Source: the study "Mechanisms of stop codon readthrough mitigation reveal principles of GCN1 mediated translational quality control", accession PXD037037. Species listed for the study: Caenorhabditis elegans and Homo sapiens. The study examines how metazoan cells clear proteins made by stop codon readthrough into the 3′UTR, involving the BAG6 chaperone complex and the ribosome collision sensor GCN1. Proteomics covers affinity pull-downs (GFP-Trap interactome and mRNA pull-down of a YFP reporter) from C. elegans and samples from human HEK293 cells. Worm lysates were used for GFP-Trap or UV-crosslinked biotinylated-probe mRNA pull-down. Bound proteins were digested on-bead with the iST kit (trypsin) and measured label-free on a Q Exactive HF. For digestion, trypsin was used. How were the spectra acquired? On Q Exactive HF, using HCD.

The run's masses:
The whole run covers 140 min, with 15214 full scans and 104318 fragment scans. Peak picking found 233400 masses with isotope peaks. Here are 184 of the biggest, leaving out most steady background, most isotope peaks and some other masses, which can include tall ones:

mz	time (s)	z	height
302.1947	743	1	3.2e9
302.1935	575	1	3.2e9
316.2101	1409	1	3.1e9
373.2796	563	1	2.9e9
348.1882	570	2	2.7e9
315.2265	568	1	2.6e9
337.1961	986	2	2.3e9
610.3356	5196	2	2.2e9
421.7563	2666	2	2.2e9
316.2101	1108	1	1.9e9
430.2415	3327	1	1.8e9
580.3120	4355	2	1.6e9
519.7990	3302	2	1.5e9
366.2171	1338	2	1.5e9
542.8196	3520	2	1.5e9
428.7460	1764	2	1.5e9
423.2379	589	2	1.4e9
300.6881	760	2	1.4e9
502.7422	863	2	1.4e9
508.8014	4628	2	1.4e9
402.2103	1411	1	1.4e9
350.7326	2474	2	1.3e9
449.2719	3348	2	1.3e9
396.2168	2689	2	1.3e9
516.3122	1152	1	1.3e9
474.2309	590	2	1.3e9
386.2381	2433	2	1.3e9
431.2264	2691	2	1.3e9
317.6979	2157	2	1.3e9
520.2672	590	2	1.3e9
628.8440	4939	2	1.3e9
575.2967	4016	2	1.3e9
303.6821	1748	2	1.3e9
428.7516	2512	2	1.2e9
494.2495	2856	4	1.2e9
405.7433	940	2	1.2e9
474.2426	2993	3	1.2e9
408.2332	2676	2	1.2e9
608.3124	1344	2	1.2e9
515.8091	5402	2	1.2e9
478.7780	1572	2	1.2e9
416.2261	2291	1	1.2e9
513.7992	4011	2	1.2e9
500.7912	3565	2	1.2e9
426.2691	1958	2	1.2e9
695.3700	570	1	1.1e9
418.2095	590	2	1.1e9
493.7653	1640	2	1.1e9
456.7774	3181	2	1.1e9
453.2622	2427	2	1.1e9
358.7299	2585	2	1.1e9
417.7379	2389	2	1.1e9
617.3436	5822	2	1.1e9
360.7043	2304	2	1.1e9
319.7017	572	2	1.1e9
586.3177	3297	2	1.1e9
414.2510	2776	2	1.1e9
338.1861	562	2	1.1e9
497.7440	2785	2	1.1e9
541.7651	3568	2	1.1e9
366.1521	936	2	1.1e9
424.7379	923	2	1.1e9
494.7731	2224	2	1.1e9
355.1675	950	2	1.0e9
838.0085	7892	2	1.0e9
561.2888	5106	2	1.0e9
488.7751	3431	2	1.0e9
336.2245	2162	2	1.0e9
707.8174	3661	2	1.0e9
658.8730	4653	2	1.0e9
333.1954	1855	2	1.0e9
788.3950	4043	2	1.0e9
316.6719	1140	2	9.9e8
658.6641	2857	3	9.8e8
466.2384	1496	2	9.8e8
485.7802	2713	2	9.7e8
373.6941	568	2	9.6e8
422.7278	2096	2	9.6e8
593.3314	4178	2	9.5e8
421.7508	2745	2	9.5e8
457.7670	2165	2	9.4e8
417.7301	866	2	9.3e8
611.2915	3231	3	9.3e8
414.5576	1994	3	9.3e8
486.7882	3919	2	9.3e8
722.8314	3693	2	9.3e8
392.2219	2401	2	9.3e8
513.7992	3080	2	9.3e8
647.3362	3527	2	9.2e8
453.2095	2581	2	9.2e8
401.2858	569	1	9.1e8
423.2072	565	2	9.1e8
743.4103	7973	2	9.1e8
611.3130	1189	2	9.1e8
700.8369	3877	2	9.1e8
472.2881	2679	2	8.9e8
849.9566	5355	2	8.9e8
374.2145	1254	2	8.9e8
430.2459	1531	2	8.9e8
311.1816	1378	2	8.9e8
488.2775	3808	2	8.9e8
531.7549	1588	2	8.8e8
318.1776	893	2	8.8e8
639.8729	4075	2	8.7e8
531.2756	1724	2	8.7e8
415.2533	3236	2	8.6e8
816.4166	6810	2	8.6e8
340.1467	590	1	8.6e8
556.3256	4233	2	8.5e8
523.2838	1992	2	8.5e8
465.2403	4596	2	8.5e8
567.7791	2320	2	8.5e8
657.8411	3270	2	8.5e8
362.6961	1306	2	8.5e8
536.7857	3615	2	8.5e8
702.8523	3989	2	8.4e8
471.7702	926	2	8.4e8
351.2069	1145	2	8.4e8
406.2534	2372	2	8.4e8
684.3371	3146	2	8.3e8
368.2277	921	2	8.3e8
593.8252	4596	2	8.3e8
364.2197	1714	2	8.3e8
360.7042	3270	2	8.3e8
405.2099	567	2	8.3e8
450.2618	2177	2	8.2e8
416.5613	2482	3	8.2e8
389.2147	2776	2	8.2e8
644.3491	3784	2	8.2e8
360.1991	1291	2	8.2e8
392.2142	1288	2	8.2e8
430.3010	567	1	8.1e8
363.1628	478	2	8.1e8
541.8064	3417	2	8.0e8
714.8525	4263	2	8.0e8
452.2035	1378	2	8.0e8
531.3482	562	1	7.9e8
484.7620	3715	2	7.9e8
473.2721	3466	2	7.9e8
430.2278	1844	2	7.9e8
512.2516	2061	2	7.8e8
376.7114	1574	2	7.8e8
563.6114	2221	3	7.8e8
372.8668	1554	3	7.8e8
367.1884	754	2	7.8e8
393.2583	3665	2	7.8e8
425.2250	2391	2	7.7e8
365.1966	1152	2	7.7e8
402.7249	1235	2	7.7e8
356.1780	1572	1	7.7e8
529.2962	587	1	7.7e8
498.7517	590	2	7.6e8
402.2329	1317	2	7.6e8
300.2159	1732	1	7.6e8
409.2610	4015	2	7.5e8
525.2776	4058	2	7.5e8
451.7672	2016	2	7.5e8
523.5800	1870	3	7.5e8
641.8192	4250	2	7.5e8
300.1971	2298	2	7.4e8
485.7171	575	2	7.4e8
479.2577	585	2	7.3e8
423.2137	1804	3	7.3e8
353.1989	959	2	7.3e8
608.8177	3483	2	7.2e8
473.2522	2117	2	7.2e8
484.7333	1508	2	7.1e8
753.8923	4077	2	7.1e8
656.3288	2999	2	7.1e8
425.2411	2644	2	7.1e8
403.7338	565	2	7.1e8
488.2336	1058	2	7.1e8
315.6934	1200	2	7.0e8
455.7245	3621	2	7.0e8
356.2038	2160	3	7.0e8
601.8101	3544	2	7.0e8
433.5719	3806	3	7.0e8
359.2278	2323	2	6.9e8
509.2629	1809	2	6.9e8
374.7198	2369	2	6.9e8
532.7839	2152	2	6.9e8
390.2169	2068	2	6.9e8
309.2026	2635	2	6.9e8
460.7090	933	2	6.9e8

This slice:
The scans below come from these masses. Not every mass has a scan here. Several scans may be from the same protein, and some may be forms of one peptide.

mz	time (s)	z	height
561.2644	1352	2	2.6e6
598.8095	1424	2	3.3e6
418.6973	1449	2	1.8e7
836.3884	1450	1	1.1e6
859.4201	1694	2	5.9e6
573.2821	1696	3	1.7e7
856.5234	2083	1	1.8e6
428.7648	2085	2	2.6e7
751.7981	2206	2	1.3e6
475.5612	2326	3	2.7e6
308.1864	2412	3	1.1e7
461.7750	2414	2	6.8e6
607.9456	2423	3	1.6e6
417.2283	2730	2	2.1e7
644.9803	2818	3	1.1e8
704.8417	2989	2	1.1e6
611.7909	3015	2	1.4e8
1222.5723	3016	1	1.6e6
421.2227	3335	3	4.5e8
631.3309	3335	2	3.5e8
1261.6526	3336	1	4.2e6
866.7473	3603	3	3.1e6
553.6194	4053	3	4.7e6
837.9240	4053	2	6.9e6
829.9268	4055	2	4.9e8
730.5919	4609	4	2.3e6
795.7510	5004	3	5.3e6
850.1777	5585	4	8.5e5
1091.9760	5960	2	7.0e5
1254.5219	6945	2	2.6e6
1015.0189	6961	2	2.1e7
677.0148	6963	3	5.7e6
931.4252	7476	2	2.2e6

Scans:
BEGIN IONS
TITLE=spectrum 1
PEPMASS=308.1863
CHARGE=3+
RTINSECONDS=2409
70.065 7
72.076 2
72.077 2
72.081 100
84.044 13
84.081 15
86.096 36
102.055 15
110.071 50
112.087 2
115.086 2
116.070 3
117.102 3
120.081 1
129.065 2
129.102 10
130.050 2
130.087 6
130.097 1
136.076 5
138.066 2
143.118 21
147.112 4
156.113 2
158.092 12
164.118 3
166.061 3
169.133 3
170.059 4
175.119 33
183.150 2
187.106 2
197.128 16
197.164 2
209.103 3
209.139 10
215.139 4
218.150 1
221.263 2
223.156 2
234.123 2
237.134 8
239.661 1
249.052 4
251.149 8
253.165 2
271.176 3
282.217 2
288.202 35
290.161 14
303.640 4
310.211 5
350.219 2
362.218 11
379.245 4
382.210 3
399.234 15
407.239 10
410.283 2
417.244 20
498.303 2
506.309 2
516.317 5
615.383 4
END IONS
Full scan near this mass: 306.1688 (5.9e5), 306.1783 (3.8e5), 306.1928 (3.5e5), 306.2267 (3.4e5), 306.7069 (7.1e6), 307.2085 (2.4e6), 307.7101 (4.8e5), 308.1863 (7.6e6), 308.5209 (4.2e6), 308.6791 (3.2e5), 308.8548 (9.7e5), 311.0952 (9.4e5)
Candidate peptides:
1. GLHVVEIR: 0.99
What each peak is: 175.12 y1; 288.20 y2; 417.24 y3; 516.32 y4; 615.38 y5; 407.24 b4; 506.31 b5; 158.09 y1-17; 271.18 y2-17; 399.23 y3-18; 498.30 y4-18; 290.16 b3-18; 143.12 a2; 379.25 a4; 209.14 HV-28 internal; 223.16 LH-28 internal; 237.13 HV internal; 251.15 LH internal; 350.22 LHV internal; 72.08 imm V; 84.04 imm E-18; 86.10 imm L/I; 102.06 imm E; 110.07 imm H; 112.09 imm R-17

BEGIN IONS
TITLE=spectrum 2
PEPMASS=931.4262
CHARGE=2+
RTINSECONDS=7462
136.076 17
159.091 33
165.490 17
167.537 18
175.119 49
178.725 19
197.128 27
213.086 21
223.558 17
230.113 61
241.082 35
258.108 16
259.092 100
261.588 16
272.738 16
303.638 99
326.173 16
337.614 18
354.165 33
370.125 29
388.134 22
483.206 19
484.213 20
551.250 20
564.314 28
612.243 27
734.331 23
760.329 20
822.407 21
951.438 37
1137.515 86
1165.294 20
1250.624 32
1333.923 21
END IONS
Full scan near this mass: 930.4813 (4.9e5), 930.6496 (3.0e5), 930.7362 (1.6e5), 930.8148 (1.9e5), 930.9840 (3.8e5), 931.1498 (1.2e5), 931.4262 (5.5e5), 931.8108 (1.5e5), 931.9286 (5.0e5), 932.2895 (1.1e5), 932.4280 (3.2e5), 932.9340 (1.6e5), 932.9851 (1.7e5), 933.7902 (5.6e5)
Candidate peptides:
1. (-17.03)-QIEEELWEEEFIER: 0.99
What each peak is: 175.12 y1; 564.31 y4; 822.41 y6; 951.44 y7; 1137.52 y8; 1250.62 y9; 354.17 b3; 483.21 b4; 612.24 b5; 197.13 a2; 326.17 a3; 370.13 EEE-18 internal; 388.13 EEE internal; 159.09 imm W

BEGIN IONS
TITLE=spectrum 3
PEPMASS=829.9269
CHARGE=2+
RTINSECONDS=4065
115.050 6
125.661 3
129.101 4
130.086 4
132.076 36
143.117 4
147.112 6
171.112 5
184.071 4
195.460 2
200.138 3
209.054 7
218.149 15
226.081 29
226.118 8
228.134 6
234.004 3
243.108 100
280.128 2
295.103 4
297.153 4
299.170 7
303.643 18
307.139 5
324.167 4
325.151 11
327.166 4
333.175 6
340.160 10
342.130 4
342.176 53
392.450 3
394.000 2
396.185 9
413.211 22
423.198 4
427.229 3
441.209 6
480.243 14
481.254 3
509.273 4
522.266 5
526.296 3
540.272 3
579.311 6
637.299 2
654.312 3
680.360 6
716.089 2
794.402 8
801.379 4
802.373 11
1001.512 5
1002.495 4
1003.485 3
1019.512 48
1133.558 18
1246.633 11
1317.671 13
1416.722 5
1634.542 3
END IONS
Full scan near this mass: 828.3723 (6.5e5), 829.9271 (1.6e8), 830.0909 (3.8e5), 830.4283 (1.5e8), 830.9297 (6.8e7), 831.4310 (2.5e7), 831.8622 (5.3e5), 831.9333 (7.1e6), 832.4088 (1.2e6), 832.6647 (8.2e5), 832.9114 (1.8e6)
Candidate peptides:
1. NQVALNPQNTVFDAK: 0.99
What each peak is: 147.11 y1; 218.15 y2; 333.18 y3; 480.24 y4; 579.31 y5; 680.36 y6; 794.40 y7; 1019.51 y9; 1133.56 y10; 1246.63 y11; 1317.67 y12; 243.11 b2; 342.18 b3; 413.21 b4; 526.30 b5; 129.10 y1-18; 130.09 y1-17; 200.14 y2-18; 1002.50 y9-17; 226.08 b2-17; 324.17 b3-18; 325.15 b3-17; 396.19 b4-17; 509.27 b5-17; 143.12 VA-28 internal; 171.11 VA internal; 226.12 PQ internal; 228.13 QV internal; 299.17 QVA internal; 340.16 NPQ internal; 441.21 PQNT internal; 540.27 PQNTV internal

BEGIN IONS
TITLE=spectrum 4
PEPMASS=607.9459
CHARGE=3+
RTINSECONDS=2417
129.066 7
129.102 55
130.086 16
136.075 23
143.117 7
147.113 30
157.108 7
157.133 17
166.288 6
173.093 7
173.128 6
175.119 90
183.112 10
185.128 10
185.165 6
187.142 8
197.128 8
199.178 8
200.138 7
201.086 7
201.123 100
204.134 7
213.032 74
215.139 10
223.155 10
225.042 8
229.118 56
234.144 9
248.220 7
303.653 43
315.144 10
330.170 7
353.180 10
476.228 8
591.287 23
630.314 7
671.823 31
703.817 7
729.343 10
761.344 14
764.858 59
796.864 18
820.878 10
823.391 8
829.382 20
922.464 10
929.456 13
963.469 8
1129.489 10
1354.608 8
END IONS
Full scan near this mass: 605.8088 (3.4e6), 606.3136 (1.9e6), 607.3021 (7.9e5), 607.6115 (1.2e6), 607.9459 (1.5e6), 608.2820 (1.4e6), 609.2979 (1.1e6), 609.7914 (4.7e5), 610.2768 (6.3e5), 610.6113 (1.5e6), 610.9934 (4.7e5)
Candidate peptides:
1. VEADM(+15.99)IQQREEWDR isolated at M+1: 0.90
What each peak is: 175.12 y1; 476.23 y3; 630.31 y9^2; 761.34 y11^2; 796.86 y12^2; 229.12 b2; 157.11 y1-18; 1129.49 y8-17; 729.34 y11-64^2; 201.12 a2

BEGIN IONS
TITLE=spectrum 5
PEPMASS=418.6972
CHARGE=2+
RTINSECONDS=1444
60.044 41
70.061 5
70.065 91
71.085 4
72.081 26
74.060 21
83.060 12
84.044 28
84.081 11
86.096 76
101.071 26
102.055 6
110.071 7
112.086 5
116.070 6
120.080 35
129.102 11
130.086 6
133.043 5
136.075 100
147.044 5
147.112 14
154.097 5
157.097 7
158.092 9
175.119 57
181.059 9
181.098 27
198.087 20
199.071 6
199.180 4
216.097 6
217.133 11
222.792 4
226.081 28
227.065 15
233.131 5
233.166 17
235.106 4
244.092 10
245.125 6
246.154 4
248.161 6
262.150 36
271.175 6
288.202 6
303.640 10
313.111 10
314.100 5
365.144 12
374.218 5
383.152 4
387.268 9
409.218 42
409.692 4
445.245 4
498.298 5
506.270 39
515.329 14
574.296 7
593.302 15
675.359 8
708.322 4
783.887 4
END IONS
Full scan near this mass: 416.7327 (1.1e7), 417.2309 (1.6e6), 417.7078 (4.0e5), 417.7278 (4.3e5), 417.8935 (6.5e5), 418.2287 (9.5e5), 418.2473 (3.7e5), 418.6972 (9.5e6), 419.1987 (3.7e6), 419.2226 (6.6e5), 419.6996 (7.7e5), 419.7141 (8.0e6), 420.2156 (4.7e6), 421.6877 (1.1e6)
Candidate peptides:
1. QDSPFSR: 0.99
What each peak is: 175.12 y1; 262.15 y2; 409.22 y3; 506.27 y4; 593.30 y5; 708.32 y6; 244.09 b2; 158.09 y1-17; 245.13 y2-17; 226.08 b2-18; 227.07 b2-17; 313.11 b3-18; 314.10 b3-17; 101.07 a1; 216.10 a2; 409.69 parent-18^2; 235.11 FS internal; 60.04 imm S; 70.07 imm P; 84.04 imm Q-17; 112.09 imm R-17; 120.08 imm F

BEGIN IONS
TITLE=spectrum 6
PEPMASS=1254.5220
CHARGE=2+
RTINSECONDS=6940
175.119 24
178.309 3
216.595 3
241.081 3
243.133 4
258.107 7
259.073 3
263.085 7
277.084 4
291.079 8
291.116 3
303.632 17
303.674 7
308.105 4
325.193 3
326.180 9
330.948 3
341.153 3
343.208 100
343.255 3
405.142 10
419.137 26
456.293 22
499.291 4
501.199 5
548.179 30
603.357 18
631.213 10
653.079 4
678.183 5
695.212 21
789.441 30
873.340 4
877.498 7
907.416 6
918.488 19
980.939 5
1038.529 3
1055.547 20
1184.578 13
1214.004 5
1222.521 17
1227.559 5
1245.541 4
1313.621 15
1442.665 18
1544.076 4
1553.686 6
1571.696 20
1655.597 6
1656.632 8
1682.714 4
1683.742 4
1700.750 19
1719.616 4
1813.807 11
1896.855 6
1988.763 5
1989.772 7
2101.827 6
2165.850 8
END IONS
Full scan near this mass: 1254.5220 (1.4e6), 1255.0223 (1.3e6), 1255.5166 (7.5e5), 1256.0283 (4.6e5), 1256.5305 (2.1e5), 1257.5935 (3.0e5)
Candidate peptides:
1. C(+39.99)FQEM(+15.99)LEEEEEHEWFIPAR: 0.75
What each peak is: 175.12 y1; 343.21 y3; 456.29 y4; 603.36 y5; 789.44 y6; 918.49 y7; 1055.55 y8; 1184.58 y9; 1313.62 y10; 1442.67 y11; 1571.70 y12; 1700.75 y13; 1813.81 y14; 907.42 y14^2; 980.94 y15^2; 291.08 b2; 419.14 b3; 548.18 b4; 695.21 b5; 1719.62 b13; 2165.85 b16; 326.18 y3-17; 1038.53 y8-17; 1553.69 y12-18; 1682.71 y13-18; 1683.74 y13-17; 631.21 b5-64; 678.18 b5-17; 873.34 b7-64; 1988.76 b15-64; 263.09 a2; 1222.52 parent-64^2; 1245.54 parent-18^2; 243.13 LE internal; 258.11 QE internal; 259.07 EM(+15.99)-18 internal; 277.08 EM(+15.99) internal; 405.14 QEM(+15.99) internal; 1989.77 b15-64 M+1

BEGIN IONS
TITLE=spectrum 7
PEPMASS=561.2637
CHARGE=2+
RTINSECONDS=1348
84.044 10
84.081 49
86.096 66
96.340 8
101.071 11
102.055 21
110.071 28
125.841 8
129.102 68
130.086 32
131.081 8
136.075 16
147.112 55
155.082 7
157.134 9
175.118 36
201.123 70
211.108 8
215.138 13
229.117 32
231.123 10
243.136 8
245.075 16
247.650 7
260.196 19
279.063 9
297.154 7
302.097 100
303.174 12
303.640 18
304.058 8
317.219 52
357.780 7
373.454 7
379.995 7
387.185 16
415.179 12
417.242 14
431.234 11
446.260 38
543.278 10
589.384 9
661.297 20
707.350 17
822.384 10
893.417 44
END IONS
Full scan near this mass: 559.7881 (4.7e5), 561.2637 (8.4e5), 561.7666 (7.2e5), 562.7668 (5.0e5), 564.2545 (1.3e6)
Candidate peptides:
1. VEADM(+31.99)IQQR: 0.90
What each peak is: 175.12 y1; 303.17 y2; 431.23 y3; 707.35 y5; 822.38 y6; 893.42 y7; 229.12 b2; 415.18 b4; 211.11 b2-18; 201.12 a2; 387.19 a4; 84.04 imm E-18; 86.10 imm L/I; 101.07 imm Q; 102.06 imm E

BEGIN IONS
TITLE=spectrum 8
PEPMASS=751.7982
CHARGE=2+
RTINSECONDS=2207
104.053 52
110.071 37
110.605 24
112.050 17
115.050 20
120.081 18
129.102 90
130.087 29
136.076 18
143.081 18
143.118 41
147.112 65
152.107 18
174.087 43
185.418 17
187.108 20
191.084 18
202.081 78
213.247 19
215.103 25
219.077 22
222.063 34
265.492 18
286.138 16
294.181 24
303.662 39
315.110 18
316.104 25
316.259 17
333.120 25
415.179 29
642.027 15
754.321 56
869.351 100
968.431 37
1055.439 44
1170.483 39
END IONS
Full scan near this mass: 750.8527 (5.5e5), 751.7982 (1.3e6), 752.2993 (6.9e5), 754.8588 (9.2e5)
Candidate peptides:
1. NSMDSVDSC(+57.02)C(+57.02)SLK: 0.99
What each peak is: 147.11 y1; 754.32 y6; 869.35 y7; 968.43 y8; 1055.44 y9; 1170.48 y10; 202.08 b2; 333.12 b3; 129.10 y1-18; 130.09 y1-17; 315.11 b3-18; 174.09 a2; 187.11 SV internal; 215.10 VD internal; 104.05 imm M

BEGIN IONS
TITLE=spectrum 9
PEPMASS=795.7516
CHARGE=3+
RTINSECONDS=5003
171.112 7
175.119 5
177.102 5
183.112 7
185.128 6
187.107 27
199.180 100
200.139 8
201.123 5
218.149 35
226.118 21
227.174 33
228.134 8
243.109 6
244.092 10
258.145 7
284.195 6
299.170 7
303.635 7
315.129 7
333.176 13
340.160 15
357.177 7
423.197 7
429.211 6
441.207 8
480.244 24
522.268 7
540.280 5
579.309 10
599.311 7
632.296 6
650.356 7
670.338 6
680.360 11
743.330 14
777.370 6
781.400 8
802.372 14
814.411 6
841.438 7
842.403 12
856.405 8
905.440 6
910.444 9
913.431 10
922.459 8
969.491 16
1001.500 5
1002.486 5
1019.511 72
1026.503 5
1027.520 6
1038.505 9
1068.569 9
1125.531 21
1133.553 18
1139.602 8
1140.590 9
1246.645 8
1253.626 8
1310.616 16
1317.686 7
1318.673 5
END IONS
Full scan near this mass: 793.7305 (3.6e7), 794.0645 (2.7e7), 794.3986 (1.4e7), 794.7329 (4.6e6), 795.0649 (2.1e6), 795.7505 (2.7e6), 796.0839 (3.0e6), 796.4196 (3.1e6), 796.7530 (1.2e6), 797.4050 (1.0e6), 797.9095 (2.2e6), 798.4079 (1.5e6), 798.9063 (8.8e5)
Compared with scan 3, the neutral mass is about 726.39 Da heavier. The peaks in common include that scan's y3, y4, y5, y6, y9, y10, y11 and y12. Moved by the same mass: scan 3's b2 to 969.49 (b9 here), b3 to 1068.57 (b10 here), b4 to 1139.60 (b11 here).
Candidate peptides:
1. LIGDAAK(+58.01)NQVALNPQNTVFDAK: 0.65
What each peak is: 218.15 y2; 333.18 y3; 480.24 y4; 579.31 y5; 680.36 y6; 922.46 y8; 1019.51 y9; 1133.55 y10; 1246.65 y11; 1317.69 y12; 227.17 b2; 284.20 b3; 841.44 b8; 969.49 b9; 1068.57 b10; 1139.60 b11; 200.14 y2-18; 201.12 y2-17; 777.37 y7-17; 905.44 y8-17; 1001.50 y9-18; 1002.49 y9-17; 199.18 a2; 171.11 IG internal; 185.13 AL internal; 226.12 PQ internal; 228.13 QV internal; 243.11 NQ internal; 244.09 GDA internal; 258.15 AK(+58.01) internal; 299.17 QVA internal; 315.13 GDAA internal; 340.16 NPQ internal; 357.18 IGDA internal; 429.21 K(+58.01)NQ internal; 441.21 PQNT internal

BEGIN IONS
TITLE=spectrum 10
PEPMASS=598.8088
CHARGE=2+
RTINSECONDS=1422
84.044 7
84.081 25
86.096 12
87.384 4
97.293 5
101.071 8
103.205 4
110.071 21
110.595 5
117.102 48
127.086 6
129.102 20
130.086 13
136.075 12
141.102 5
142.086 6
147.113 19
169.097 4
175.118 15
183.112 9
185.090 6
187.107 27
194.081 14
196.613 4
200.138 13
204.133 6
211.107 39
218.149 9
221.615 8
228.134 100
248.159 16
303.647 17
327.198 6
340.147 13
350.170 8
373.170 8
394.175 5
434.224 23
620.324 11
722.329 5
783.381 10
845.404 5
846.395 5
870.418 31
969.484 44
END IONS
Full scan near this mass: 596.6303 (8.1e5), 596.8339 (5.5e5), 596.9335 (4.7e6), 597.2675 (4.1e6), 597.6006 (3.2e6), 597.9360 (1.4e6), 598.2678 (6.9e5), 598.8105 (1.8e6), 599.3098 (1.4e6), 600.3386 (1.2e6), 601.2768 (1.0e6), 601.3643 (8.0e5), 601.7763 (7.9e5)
Candidate peptides:
1. VQVSYK(+58.01)GETK: 0.75
What each peak is: 147.11 y1; 248.16 y2; 434.22 y4; 620.32 y5; 783.38 y6; 870.42 y7; 969.48 y8; 228.13 b2; 327.20 b3; 129.10 y1-18; 130.09 y1-17; 211.11 b2-17; 200.14 a2; 169.10 VS-18 internal; 187.11 VS internal; 350.17 YK(+58.01) internal; 373.17 K(+58.01)GE internal; 84.04 imm E-18; 84.08 imm K-17; 101.07 imm Q; 136.08 imm Y

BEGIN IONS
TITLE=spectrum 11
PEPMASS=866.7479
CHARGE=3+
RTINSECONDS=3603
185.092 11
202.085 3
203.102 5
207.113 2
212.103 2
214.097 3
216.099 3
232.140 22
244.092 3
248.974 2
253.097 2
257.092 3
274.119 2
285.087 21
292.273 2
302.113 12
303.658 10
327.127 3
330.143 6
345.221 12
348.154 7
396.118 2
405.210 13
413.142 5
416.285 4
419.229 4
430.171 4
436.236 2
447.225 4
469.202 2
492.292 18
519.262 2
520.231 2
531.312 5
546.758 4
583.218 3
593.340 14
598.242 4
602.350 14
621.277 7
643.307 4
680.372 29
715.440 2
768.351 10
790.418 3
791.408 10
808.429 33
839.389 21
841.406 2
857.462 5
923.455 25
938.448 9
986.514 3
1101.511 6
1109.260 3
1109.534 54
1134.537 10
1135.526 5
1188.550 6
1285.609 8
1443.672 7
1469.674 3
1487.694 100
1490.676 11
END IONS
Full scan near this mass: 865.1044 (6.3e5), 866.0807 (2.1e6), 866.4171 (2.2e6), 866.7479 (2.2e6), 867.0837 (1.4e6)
Candidate peptides:
1. EIIANDQGNRTTPSYVAFTDTER: 0.65
2. EILANDQGNRTTPSYVAFTDTER: 0.30
Leucine and isoleucine cannot be told apart here.
What each peak is, taking the likeliest candidate: 405.21 y3; 520.23 y4; 621.28 y5; 768.35 y6; 839.39 y7; 938.45 y8; 1101.51 y9; 1188.55 y10; 1285.61 y11; 643.31 y11^2; 1487.69 y13; 841.41 b8; 1469.67 y13-18; 330.14 PSY-18 internal; 348.15 PSY internal; 419.23 VAFT internal; 447.23 PSYV internal

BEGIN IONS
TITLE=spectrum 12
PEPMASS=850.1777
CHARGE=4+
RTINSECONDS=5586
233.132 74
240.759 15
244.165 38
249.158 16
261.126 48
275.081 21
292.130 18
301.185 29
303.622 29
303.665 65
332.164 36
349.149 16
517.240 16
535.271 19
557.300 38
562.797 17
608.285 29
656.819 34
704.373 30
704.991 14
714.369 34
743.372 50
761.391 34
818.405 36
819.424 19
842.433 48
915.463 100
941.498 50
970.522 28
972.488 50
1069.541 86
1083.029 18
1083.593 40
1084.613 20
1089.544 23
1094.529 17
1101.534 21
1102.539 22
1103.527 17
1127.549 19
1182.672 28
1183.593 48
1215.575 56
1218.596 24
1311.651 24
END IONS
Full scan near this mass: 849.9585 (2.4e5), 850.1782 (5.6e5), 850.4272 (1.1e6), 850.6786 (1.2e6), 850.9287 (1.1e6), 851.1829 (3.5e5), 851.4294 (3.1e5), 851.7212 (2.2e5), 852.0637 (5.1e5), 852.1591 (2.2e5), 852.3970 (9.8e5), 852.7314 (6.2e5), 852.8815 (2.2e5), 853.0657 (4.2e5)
Candidate peptides:
1. RK(+58.01)ELEQVC(+57.02)NPIISGLYQGAGGPGPGGFGAQGPK: 0.65
What each peak is: 244.17 y2; 301.19 y3; 557.30 y6; 704.37 y7; 761.39 y8; 818.41 y9; 915.46 y10; 972.49 y11; 1069.54 y12; 535.27 y12^2; 1183.59 y14; 1311.65 y16; 714.37 b5; 842.43 b6; 941.50 b7; 1101.53 b8; 1215.58 b9; 608.29 b9^2; 656.82 b10^2; 1127.55 b20-18^2; 275.08 C(+57.02)N internal; 292.13 YQ internal; 349.15 YQG internal; 1102.54 b8 M+1

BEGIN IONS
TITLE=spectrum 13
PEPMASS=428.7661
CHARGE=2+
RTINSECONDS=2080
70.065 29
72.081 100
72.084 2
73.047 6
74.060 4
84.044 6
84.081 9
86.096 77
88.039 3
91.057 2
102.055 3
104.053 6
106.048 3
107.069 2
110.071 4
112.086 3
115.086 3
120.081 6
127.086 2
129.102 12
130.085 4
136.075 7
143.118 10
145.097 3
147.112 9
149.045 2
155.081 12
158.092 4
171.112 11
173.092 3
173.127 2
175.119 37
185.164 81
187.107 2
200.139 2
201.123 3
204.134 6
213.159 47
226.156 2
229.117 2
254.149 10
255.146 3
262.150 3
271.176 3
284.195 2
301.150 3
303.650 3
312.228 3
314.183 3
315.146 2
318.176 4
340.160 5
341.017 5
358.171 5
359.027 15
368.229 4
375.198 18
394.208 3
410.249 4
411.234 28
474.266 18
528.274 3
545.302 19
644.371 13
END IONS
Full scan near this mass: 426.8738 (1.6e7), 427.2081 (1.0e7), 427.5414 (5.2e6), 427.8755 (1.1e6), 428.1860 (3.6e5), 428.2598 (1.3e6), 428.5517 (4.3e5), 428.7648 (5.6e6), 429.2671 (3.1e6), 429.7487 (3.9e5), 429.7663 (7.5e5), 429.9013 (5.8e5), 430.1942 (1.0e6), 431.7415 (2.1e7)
Candidate peptides:
1. VLVAVGNGK: 0.99
What each peak is: 147.11 y1; 204.13 y2; 318.18 y3; 375.20 y4; 474.27 y5; 545.30 y6; 644.37 y7; 213.16 b2; 312.23 b3; 129.10 y1-18; 130.09 y1-17; 187.11 y2-17; 301.15 y3-17; 358.17 y4-17; 528.27 y6-17; 185.16 a2; 143.12 VA-28 internal; 171.11 VA internal; 284.20 LVA internal; 72.08 imm V; 84.08 imm K-17; 86.10 imm L/I

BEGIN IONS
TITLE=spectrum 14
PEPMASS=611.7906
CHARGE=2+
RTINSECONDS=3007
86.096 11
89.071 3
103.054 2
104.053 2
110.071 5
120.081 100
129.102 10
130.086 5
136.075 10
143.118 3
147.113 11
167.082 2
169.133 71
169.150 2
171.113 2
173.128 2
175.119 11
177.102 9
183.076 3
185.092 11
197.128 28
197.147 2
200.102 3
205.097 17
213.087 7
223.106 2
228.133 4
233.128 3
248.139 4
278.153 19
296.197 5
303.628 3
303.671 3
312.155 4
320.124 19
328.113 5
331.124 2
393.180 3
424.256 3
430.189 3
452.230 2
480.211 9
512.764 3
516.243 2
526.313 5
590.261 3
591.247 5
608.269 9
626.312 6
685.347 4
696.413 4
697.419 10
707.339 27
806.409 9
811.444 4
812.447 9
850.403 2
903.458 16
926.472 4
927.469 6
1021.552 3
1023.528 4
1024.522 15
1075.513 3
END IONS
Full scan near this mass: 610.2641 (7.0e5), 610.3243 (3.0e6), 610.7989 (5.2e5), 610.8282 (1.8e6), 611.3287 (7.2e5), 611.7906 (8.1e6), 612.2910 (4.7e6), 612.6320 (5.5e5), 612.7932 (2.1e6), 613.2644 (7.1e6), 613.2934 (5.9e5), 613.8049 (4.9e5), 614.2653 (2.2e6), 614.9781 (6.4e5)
Candidate peptides:
1. FGDPVVQSDMK: 0.99
What each peak is: 147.11 y1; 278.15 y2; 393.18 y3; 480.21 y4; 608.27 y5; 707.34 y6; 806.41 y7; 903.46 y8; 452.23 y8^2; 1075.51 y10; 205.10 b2; 320.12 b3; 516.24 b5; 129.10 y1-18; 130.09 y1-17; 590.26 y5-18; 591.25 y5-17; 177.10 a2; 169.13 PV-28 internal; 185.09 DP-28 internal; 197.13 PV internal; 213.09 DP internal; 228.13 VQ internal; 296.20 PVV internal; 312.16 DPV internal; 331.12 QSD internal; 424.26 PVVQ internal; 626.31 PVVQSD internal; 104.05 imm M; 120.08 imm F

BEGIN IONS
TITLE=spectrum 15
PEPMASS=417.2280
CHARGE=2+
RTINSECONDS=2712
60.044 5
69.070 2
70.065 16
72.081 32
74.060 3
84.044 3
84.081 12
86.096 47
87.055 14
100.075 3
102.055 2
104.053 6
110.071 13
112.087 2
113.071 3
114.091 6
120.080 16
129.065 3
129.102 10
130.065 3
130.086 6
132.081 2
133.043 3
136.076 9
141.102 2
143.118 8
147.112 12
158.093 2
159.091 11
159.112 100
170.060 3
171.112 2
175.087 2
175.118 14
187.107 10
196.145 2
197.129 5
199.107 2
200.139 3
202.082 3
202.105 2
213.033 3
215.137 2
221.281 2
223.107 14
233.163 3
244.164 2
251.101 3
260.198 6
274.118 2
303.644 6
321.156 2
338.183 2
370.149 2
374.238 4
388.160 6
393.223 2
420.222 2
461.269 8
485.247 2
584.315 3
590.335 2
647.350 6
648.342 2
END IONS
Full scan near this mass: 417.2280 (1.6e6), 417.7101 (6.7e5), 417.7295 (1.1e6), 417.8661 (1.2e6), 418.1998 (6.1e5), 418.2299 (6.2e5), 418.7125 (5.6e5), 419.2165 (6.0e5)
Candidate peptides:
1. SVWSNLK: 0.99
What each peak is: 147.11 y1; 260.20 y2; 374.24 y3; 461.27 y4; 647.35 y5; 187.11 b2; 129.10 y1-18; 130.09 y1-17; 60.04 a1; 159.11 a2; 202.08 SN internal; 274.12 WS internal; 370.15 WSN-18 internal; 388.16 WSN internal; 72.08 imm V; 84.08 imm K-17; 86.10 imm L/I; 87.06 imm N; 159.09 imm W

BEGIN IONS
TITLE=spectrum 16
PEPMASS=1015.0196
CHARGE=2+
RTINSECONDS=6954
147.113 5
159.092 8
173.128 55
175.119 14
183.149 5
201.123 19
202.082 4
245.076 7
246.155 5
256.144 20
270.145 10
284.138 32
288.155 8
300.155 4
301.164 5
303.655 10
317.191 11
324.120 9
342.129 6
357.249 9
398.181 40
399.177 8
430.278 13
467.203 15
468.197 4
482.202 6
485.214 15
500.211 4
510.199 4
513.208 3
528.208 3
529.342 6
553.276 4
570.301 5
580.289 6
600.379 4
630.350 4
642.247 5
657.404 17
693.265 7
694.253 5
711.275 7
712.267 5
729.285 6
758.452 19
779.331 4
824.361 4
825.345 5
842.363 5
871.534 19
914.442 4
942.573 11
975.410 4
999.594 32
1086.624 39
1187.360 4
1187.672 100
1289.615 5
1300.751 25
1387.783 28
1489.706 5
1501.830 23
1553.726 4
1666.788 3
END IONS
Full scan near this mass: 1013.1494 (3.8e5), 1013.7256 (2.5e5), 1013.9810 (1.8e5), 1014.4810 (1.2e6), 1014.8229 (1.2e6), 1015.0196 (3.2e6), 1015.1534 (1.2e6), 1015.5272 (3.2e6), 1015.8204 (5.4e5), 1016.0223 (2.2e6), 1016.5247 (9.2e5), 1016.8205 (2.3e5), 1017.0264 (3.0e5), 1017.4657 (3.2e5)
Candidate peptides:
1. EDPWNSITSGALTGAVLAAR: 0.99
What each peak is: 175.12 y1; 246.16 y2; 317.19 y3; 430.28 y4; 529.34 y5; 600.38 y6; 657.40 y7; 758.45 y8; 871.53 y9; 942.57 y10; 999.59 y11; 1086.62 y12; 1187.67 y13; 1300.75 y14; 1387.78 y15; 1501.83 y16; 245.08 b2; 342.13 b3; 528.21 b4; 642.25 b5; 729.29 b6; 842.36 b7; 324.12 b3-18; 510.20 b4-18; 711.28 b6-18; 824.36 b7-18; 825.35 b7-17; 500.21 a4; 173.13 SI-28 internal; 201.12 SI internal; 202.08 NS internal; 256.14 PW-28 internal; 284.14 PW internal; 398.18 PWN internal; 485.21 PWNS internal; 513.21 DPWN internal; 159.09 imm W

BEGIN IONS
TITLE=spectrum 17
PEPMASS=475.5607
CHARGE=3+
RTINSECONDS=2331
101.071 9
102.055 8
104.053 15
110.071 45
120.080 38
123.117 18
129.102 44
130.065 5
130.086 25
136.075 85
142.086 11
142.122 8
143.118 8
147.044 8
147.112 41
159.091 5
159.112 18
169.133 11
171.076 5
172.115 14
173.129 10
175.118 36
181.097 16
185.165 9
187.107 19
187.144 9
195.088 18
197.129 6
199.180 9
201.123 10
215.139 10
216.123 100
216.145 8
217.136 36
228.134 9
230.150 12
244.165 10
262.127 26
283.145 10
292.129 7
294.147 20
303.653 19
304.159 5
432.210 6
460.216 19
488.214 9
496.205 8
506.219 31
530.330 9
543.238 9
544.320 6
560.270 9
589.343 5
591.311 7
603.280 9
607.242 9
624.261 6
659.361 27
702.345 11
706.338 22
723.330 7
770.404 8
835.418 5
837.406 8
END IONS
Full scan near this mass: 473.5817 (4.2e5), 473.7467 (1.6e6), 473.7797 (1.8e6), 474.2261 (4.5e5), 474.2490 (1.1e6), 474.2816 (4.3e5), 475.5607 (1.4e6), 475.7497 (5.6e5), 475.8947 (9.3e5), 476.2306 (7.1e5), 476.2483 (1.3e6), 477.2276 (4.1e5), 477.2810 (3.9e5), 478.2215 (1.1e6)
Candidate peptides:
1. K(+58.01)FGDPVVQSDM(+15.99)K: 0.75
What each peak is: 147.11 y1; 294.15 y2; 496.21 y4; 624.26 y5; 723.33 y6; 506.22 b4; 603.28 b5; 702.35 b6; 129.10 y1-18; 130.09 y1-17; 230.15 y2-64; 432.21 y4-64; 607.24 y5-17; 488.21 b4-18; 159.11 a1; 101.07 imm Q; 104.05 imm M; 120.08 imm F

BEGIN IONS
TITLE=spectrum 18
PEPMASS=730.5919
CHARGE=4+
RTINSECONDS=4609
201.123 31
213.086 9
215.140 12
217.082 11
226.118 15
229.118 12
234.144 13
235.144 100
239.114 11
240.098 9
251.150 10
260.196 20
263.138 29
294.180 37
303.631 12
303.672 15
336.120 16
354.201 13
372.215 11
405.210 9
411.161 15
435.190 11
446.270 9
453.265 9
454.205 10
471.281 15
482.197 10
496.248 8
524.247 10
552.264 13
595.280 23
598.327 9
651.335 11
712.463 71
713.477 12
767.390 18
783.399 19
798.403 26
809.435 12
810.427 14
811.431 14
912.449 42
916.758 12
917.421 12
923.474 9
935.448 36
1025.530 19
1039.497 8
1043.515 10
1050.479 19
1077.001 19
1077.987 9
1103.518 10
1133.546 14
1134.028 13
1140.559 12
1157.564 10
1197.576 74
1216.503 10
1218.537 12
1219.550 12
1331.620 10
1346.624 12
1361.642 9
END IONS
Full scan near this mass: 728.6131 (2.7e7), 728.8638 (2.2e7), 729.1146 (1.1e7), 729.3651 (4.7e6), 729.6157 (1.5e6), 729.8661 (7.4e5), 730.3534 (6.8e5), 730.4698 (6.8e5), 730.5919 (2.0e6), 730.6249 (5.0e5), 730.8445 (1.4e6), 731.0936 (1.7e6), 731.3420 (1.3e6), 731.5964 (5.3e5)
Candidate peptides:
1. ATAGDTHLGGEDFDNRLVN(+0.98)HFVEEFK: 0.85
What each peak is: 294.18 y2; 552.26 y4; 651.34 y5; 798.40 y6; 935.45 y7; 1050.48 y8; 1077.00 y18^2; 1133.55 y19^2; 405.21 y3-18; 1039.50 y17-18^2; 226.12 b3-18

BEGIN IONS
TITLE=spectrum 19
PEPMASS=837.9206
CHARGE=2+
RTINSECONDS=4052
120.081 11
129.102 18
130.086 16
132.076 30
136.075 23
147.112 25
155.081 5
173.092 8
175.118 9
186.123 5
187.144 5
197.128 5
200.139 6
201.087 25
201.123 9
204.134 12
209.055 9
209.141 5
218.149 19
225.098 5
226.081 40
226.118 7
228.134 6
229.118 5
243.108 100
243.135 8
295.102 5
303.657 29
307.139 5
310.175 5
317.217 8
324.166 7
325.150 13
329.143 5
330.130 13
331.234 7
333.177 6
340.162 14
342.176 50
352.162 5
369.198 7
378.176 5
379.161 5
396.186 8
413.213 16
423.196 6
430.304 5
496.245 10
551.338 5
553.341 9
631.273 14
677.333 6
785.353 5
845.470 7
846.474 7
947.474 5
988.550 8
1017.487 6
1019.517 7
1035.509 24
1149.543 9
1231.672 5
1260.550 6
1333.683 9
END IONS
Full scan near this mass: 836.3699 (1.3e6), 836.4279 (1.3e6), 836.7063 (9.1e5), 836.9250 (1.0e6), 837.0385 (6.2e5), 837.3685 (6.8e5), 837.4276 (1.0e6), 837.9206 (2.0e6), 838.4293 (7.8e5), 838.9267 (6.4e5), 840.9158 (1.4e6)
Compared with scan 3, this peptide measures about 15.99 Da heavier. The peaks in common include that scan's b2, b3, b4, y1, y2 and y3. Moved by the same mass: scan 3's y9 to 1035.51, y10 to 1149.54.
Candidate peptides:
1. NQVALNP(+15.99)QNTVFDAK: 0.60
What each peak is: 147.11 y1; 218.15 y2; 333.18 y3; 1035.51 y9; 1149.54 y10; 243.11 b2; 342.18 b3; 413.21 b4; 129.10 y1-18; 130.09 y1-17; 200.14 y2-18; 201.12 y2-17; 225.10 b2-18; 226.08 b2-17; 324.17 b3-18; 325.15 b3-17; 396.19 b4-17; 228.13 QV internal; 120.08 imm F

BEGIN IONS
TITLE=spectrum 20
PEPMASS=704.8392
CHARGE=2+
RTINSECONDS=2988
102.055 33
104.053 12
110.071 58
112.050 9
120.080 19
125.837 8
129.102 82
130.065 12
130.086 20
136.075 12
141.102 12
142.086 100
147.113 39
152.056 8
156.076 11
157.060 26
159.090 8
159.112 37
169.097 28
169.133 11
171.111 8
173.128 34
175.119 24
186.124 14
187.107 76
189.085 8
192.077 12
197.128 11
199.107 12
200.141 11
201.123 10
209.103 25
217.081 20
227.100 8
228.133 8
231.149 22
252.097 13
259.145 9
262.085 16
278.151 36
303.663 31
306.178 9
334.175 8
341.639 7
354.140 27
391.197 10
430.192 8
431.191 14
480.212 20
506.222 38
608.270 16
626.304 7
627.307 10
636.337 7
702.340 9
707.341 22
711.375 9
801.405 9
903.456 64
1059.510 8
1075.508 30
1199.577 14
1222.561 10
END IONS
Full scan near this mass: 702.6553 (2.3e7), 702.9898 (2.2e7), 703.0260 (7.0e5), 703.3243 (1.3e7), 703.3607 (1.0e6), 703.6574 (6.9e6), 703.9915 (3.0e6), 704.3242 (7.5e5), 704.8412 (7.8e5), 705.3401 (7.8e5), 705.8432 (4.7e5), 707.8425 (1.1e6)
Relative to scan 14, the neutral mass is about 186.10 Da heavier. Recurring here: that scan's y1, y2, y4, y5, y6, y8 and y10. Shifted by that mass: scan 14's b2 to 391.20 (b3 here), b3 to 506.22 (b4 here), b5 to 702.34 (b6 here).
Candidate peptides:
1. K(+58.01)FGDPVVQSDMK: 0.75
What each peak is: 147.11 y1; 278.15 y2; 480.21 y4; 608.27 y5; 707.34 y6; 903.46 y8; 1075.51 y10; 1222.56 y11; 334.18 b2; 391.20 b3; 506.22 b4; 702.34 b6; 801.41 b7; 129.10 y1-18; 130.09 y1-17; 159.11 a1; 306.18 a2; 430.19 VQSD internal; 104.05 imm M; 120.08 imm F

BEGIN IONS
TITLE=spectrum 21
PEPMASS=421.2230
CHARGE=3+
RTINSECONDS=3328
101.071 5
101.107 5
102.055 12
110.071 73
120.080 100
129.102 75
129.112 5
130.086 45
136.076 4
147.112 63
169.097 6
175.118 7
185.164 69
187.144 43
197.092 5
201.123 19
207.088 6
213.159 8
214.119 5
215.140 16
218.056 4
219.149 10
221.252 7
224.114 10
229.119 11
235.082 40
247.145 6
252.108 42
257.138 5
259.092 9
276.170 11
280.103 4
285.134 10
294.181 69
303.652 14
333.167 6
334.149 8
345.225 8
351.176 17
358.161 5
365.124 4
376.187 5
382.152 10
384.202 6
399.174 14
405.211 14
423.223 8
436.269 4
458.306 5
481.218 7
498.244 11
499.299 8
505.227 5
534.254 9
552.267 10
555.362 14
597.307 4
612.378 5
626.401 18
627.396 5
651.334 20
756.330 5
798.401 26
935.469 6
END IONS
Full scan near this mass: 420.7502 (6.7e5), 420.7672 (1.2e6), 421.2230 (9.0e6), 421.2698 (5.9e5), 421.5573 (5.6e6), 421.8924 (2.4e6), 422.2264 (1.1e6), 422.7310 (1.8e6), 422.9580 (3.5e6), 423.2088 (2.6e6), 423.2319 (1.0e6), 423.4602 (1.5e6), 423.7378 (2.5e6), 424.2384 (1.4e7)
Relative to scan 18, the neutral mass is about 1657.69 Da lighter. Shared peaks include that scan's y2, y4, y5, y6 and y7.
Candidate peptides:
1. LVNHFVEEFK: 0.99
What each peak is: 147.11 y1; 294.18 y2; 423.22 y3; 552.27 y4; 651.33 y5; 798.40 y6; 935.47 y7; 213.16 b2; 129.10 y1-18; 130.09 y1-17; 276.17 y2-18; 405.21 y3-18; 534.25 y4-18; 185.16 a2; 201.12 VE-28 internal; 214.12 VN internal; 219.15 FV-28 internal; 224.11 NH-28 internal; 229.12 VE internal; 247.15 FV internal; 252.11 NH internal; 257.14 HF-28 internal; 259.09 EE internal; 285.13 HF internal; 351.18 VNH internal; 358.16 VEE internal; 376.19 FVE internal; 384.20 HFV internal; 399.17 NHF internal; 498.24 VNHF internal; 505.23 FVEE internal; 101.11 imm K; 102.06 imm E; 110.07 imm H; 120.08 imm F
Probable second peptide in the scan: TIAPIIGR (2+, m/z 420.77): 175.12 y1; 215.14 b2; 345.23 y3; 458.31 y4; 555.36 y5; 626.40 y6

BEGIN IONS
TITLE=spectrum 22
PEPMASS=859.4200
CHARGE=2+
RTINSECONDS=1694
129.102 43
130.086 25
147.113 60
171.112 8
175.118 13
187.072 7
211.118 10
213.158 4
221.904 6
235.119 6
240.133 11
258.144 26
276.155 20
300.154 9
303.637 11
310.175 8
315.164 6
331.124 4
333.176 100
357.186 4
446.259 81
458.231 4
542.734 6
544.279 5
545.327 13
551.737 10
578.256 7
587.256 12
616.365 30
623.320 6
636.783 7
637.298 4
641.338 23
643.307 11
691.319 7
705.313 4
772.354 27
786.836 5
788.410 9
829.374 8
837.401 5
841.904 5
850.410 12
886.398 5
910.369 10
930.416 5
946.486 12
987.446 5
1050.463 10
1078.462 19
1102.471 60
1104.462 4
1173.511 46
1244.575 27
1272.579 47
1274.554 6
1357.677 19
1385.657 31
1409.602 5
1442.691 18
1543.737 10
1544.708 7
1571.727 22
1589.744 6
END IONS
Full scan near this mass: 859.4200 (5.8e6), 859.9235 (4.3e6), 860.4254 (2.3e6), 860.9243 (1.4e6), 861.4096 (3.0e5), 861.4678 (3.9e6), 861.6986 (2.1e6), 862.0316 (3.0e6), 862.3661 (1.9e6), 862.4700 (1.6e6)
Candidate peptides:
1. ARETGGAEGTGDAVLGEK: 0.99
What each peak is: 147.11 y1; 276.16 y2; 333.18 y3; 446.26 y4; 545.33 y5; 616.37 y6; 788.41 y8; 946.49 y10; 357.19 b3; 458.23 b4; 643.31 b7; 772.35 b8; 829.37 b9; 930.42 b10; 987.45 b11; 1102.47 b12; 551.74 b12^2; 1173.51 b13; 587.26 b13^2; 1272.58 b14; 636.78 b14^2; 1385.66 b15; 1442.69 b16; 1571.73 b17; 129.10 y1-18; 130.09 y1-17; 258.14 y2-18; 315.16 y3-18; 211.12 b2-17; 542.73 b12-18^2; 578.26 b13-18^2; 1244.58 a14; 1543.74 a17; 850.41 parent-18^2; 171.11 AV internal; 187.07 EG internal; 213.16 VL internal; 300.15 LGE internal; 331.12 GTGD internal

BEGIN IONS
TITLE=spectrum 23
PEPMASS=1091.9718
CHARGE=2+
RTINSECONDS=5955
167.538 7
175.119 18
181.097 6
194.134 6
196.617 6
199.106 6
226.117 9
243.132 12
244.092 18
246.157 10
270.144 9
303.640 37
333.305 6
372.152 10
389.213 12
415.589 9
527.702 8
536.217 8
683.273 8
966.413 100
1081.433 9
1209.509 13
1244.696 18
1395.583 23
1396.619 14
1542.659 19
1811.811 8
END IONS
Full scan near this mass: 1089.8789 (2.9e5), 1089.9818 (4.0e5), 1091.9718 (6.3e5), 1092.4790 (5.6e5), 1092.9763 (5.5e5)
Candidate peptides: no confident match

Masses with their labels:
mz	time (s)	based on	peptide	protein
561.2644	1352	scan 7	VEADM(+31.99)IQQR	MRPS5
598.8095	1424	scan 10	VQVSYK(+58.01)GETK (uncertain)	HSPA1A, if the peptide is right
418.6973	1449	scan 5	QDSPFSR	AKAP1
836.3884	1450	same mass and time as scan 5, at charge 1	QDSPFSR	AKAP1
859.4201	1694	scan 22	ARETGGAEGTGDAVLGEK	AKAP1
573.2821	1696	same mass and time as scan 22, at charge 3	ARETGGAEGTGDAVLGEK	AKAP1
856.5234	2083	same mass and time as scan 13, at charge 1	VLVAVGNGK	MRPS5
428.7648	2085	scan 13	VLVAVGNGK	MRPS5
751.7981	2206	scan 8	NSMDSVDSC(+57.02)C(+57.02)SLK	AKAP1
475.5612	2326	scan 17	K(+58.01)FGDPVVQSDM(+15.99)K (uncertain)	HSPA1A, if the peptide is right
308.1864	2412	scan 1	GLHVVEIR	MRPS5
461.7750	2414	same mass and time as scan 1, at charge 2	GLHVVEIR	MRPS5
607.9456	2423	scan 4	VEADM(+15.99)IQQREEWDR isolated at M+1	MRPS5
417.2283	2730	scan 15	SVWSNLK	MRPS5
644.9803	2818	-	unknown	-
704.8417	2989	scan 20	K(+58.01)FGDPVVQSDMK (uncertain)	HSPA1A, if the peptide is right
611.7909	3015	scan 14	FGDPVVQSDMK	HSPA1A
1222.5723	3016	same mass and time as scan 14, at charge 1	FGDPVVQSDMK	HSPA1A
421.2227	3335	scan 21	LVNHFVEEFK	HSPA1A
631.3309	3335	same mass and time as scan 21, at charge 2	LVNHFVEEFK	HSPA1A
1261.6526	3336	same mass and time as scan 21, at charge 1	LVNHFVEEFK	HSPA1A
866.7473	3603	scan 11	EIIANDQGNRTTPSYVAFTDTER (I or L uncertain)	HSPA1A (or a close relative)
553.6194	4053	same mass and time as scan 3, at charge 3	NQVALNPQNTVFDAK	HSPA1A
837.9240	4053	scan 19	NQVALNP(+15.99)QNTVFDAK (uncertain)	HSPA1A, if the peptide is right
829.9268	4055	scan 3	NQVALNPQNTVFDAK	HSPA1A
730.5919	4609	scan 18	ATAGDTHLGGEDFDNRLVN(+0.98)HFVEEFK	HSPA1A
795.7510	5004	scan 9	LIGDAAK(+58.01)NQVALNPQNTVFDAK (uncertain)	HSPA1A, if the peptide is right
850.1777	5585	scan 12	RK(+58.01)ELEQVC(+57.02)NPIISGLYQGAGGPGPGGFGAQGPK (uncertain)	HSPA1A, if the peptide is right
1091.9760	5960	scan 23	unknown	-
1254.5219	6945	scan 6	C(+39.99)FQEM(+15.99)LEEEEEHEWFIPAR (uncertain)	PAIP2, if the peptide is right
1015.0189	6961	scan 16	EDPWNSITSGALTGAVLAAR	TIMM17B
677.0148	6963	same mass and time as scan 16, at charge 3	EDPWNSITSGALTGAVLAAR	TIMM17B
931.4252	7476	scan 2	(-17.03)-QIEEELWEEEFIER	PAIP2

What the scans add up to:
- Scans 1, 4, 7, 13 and 15: 5 peptides of Small ribosomal subunit protein uS5m (MRPS5, P82675, Homo sapiens). These scans cover residues 168-181, 243-251, 367-374 and 420-426 of its 430 residues.
- Scans 3, 11, 14, 18 and 21: 5 peptides of Heat shock 70 kDa protein 1A (HSPA1A, P0DMV8, Homo sapiens). These scans cover residues 27-49, 57-71, 78-88 and 221-246 of its 641 residues. 1 of the peptides could also come from a close relative. Scans 9, 10, 12, 17, 19 and 20 may belong here too.
- Scans 5, 8 and 22: 3 peptides of A-kinase anchor protein 1, mitochondrial (AKAP1, Q92667, Homo sapiens). These scans cover residues 167-173, 196-213 and 576-588 of its 903 residues.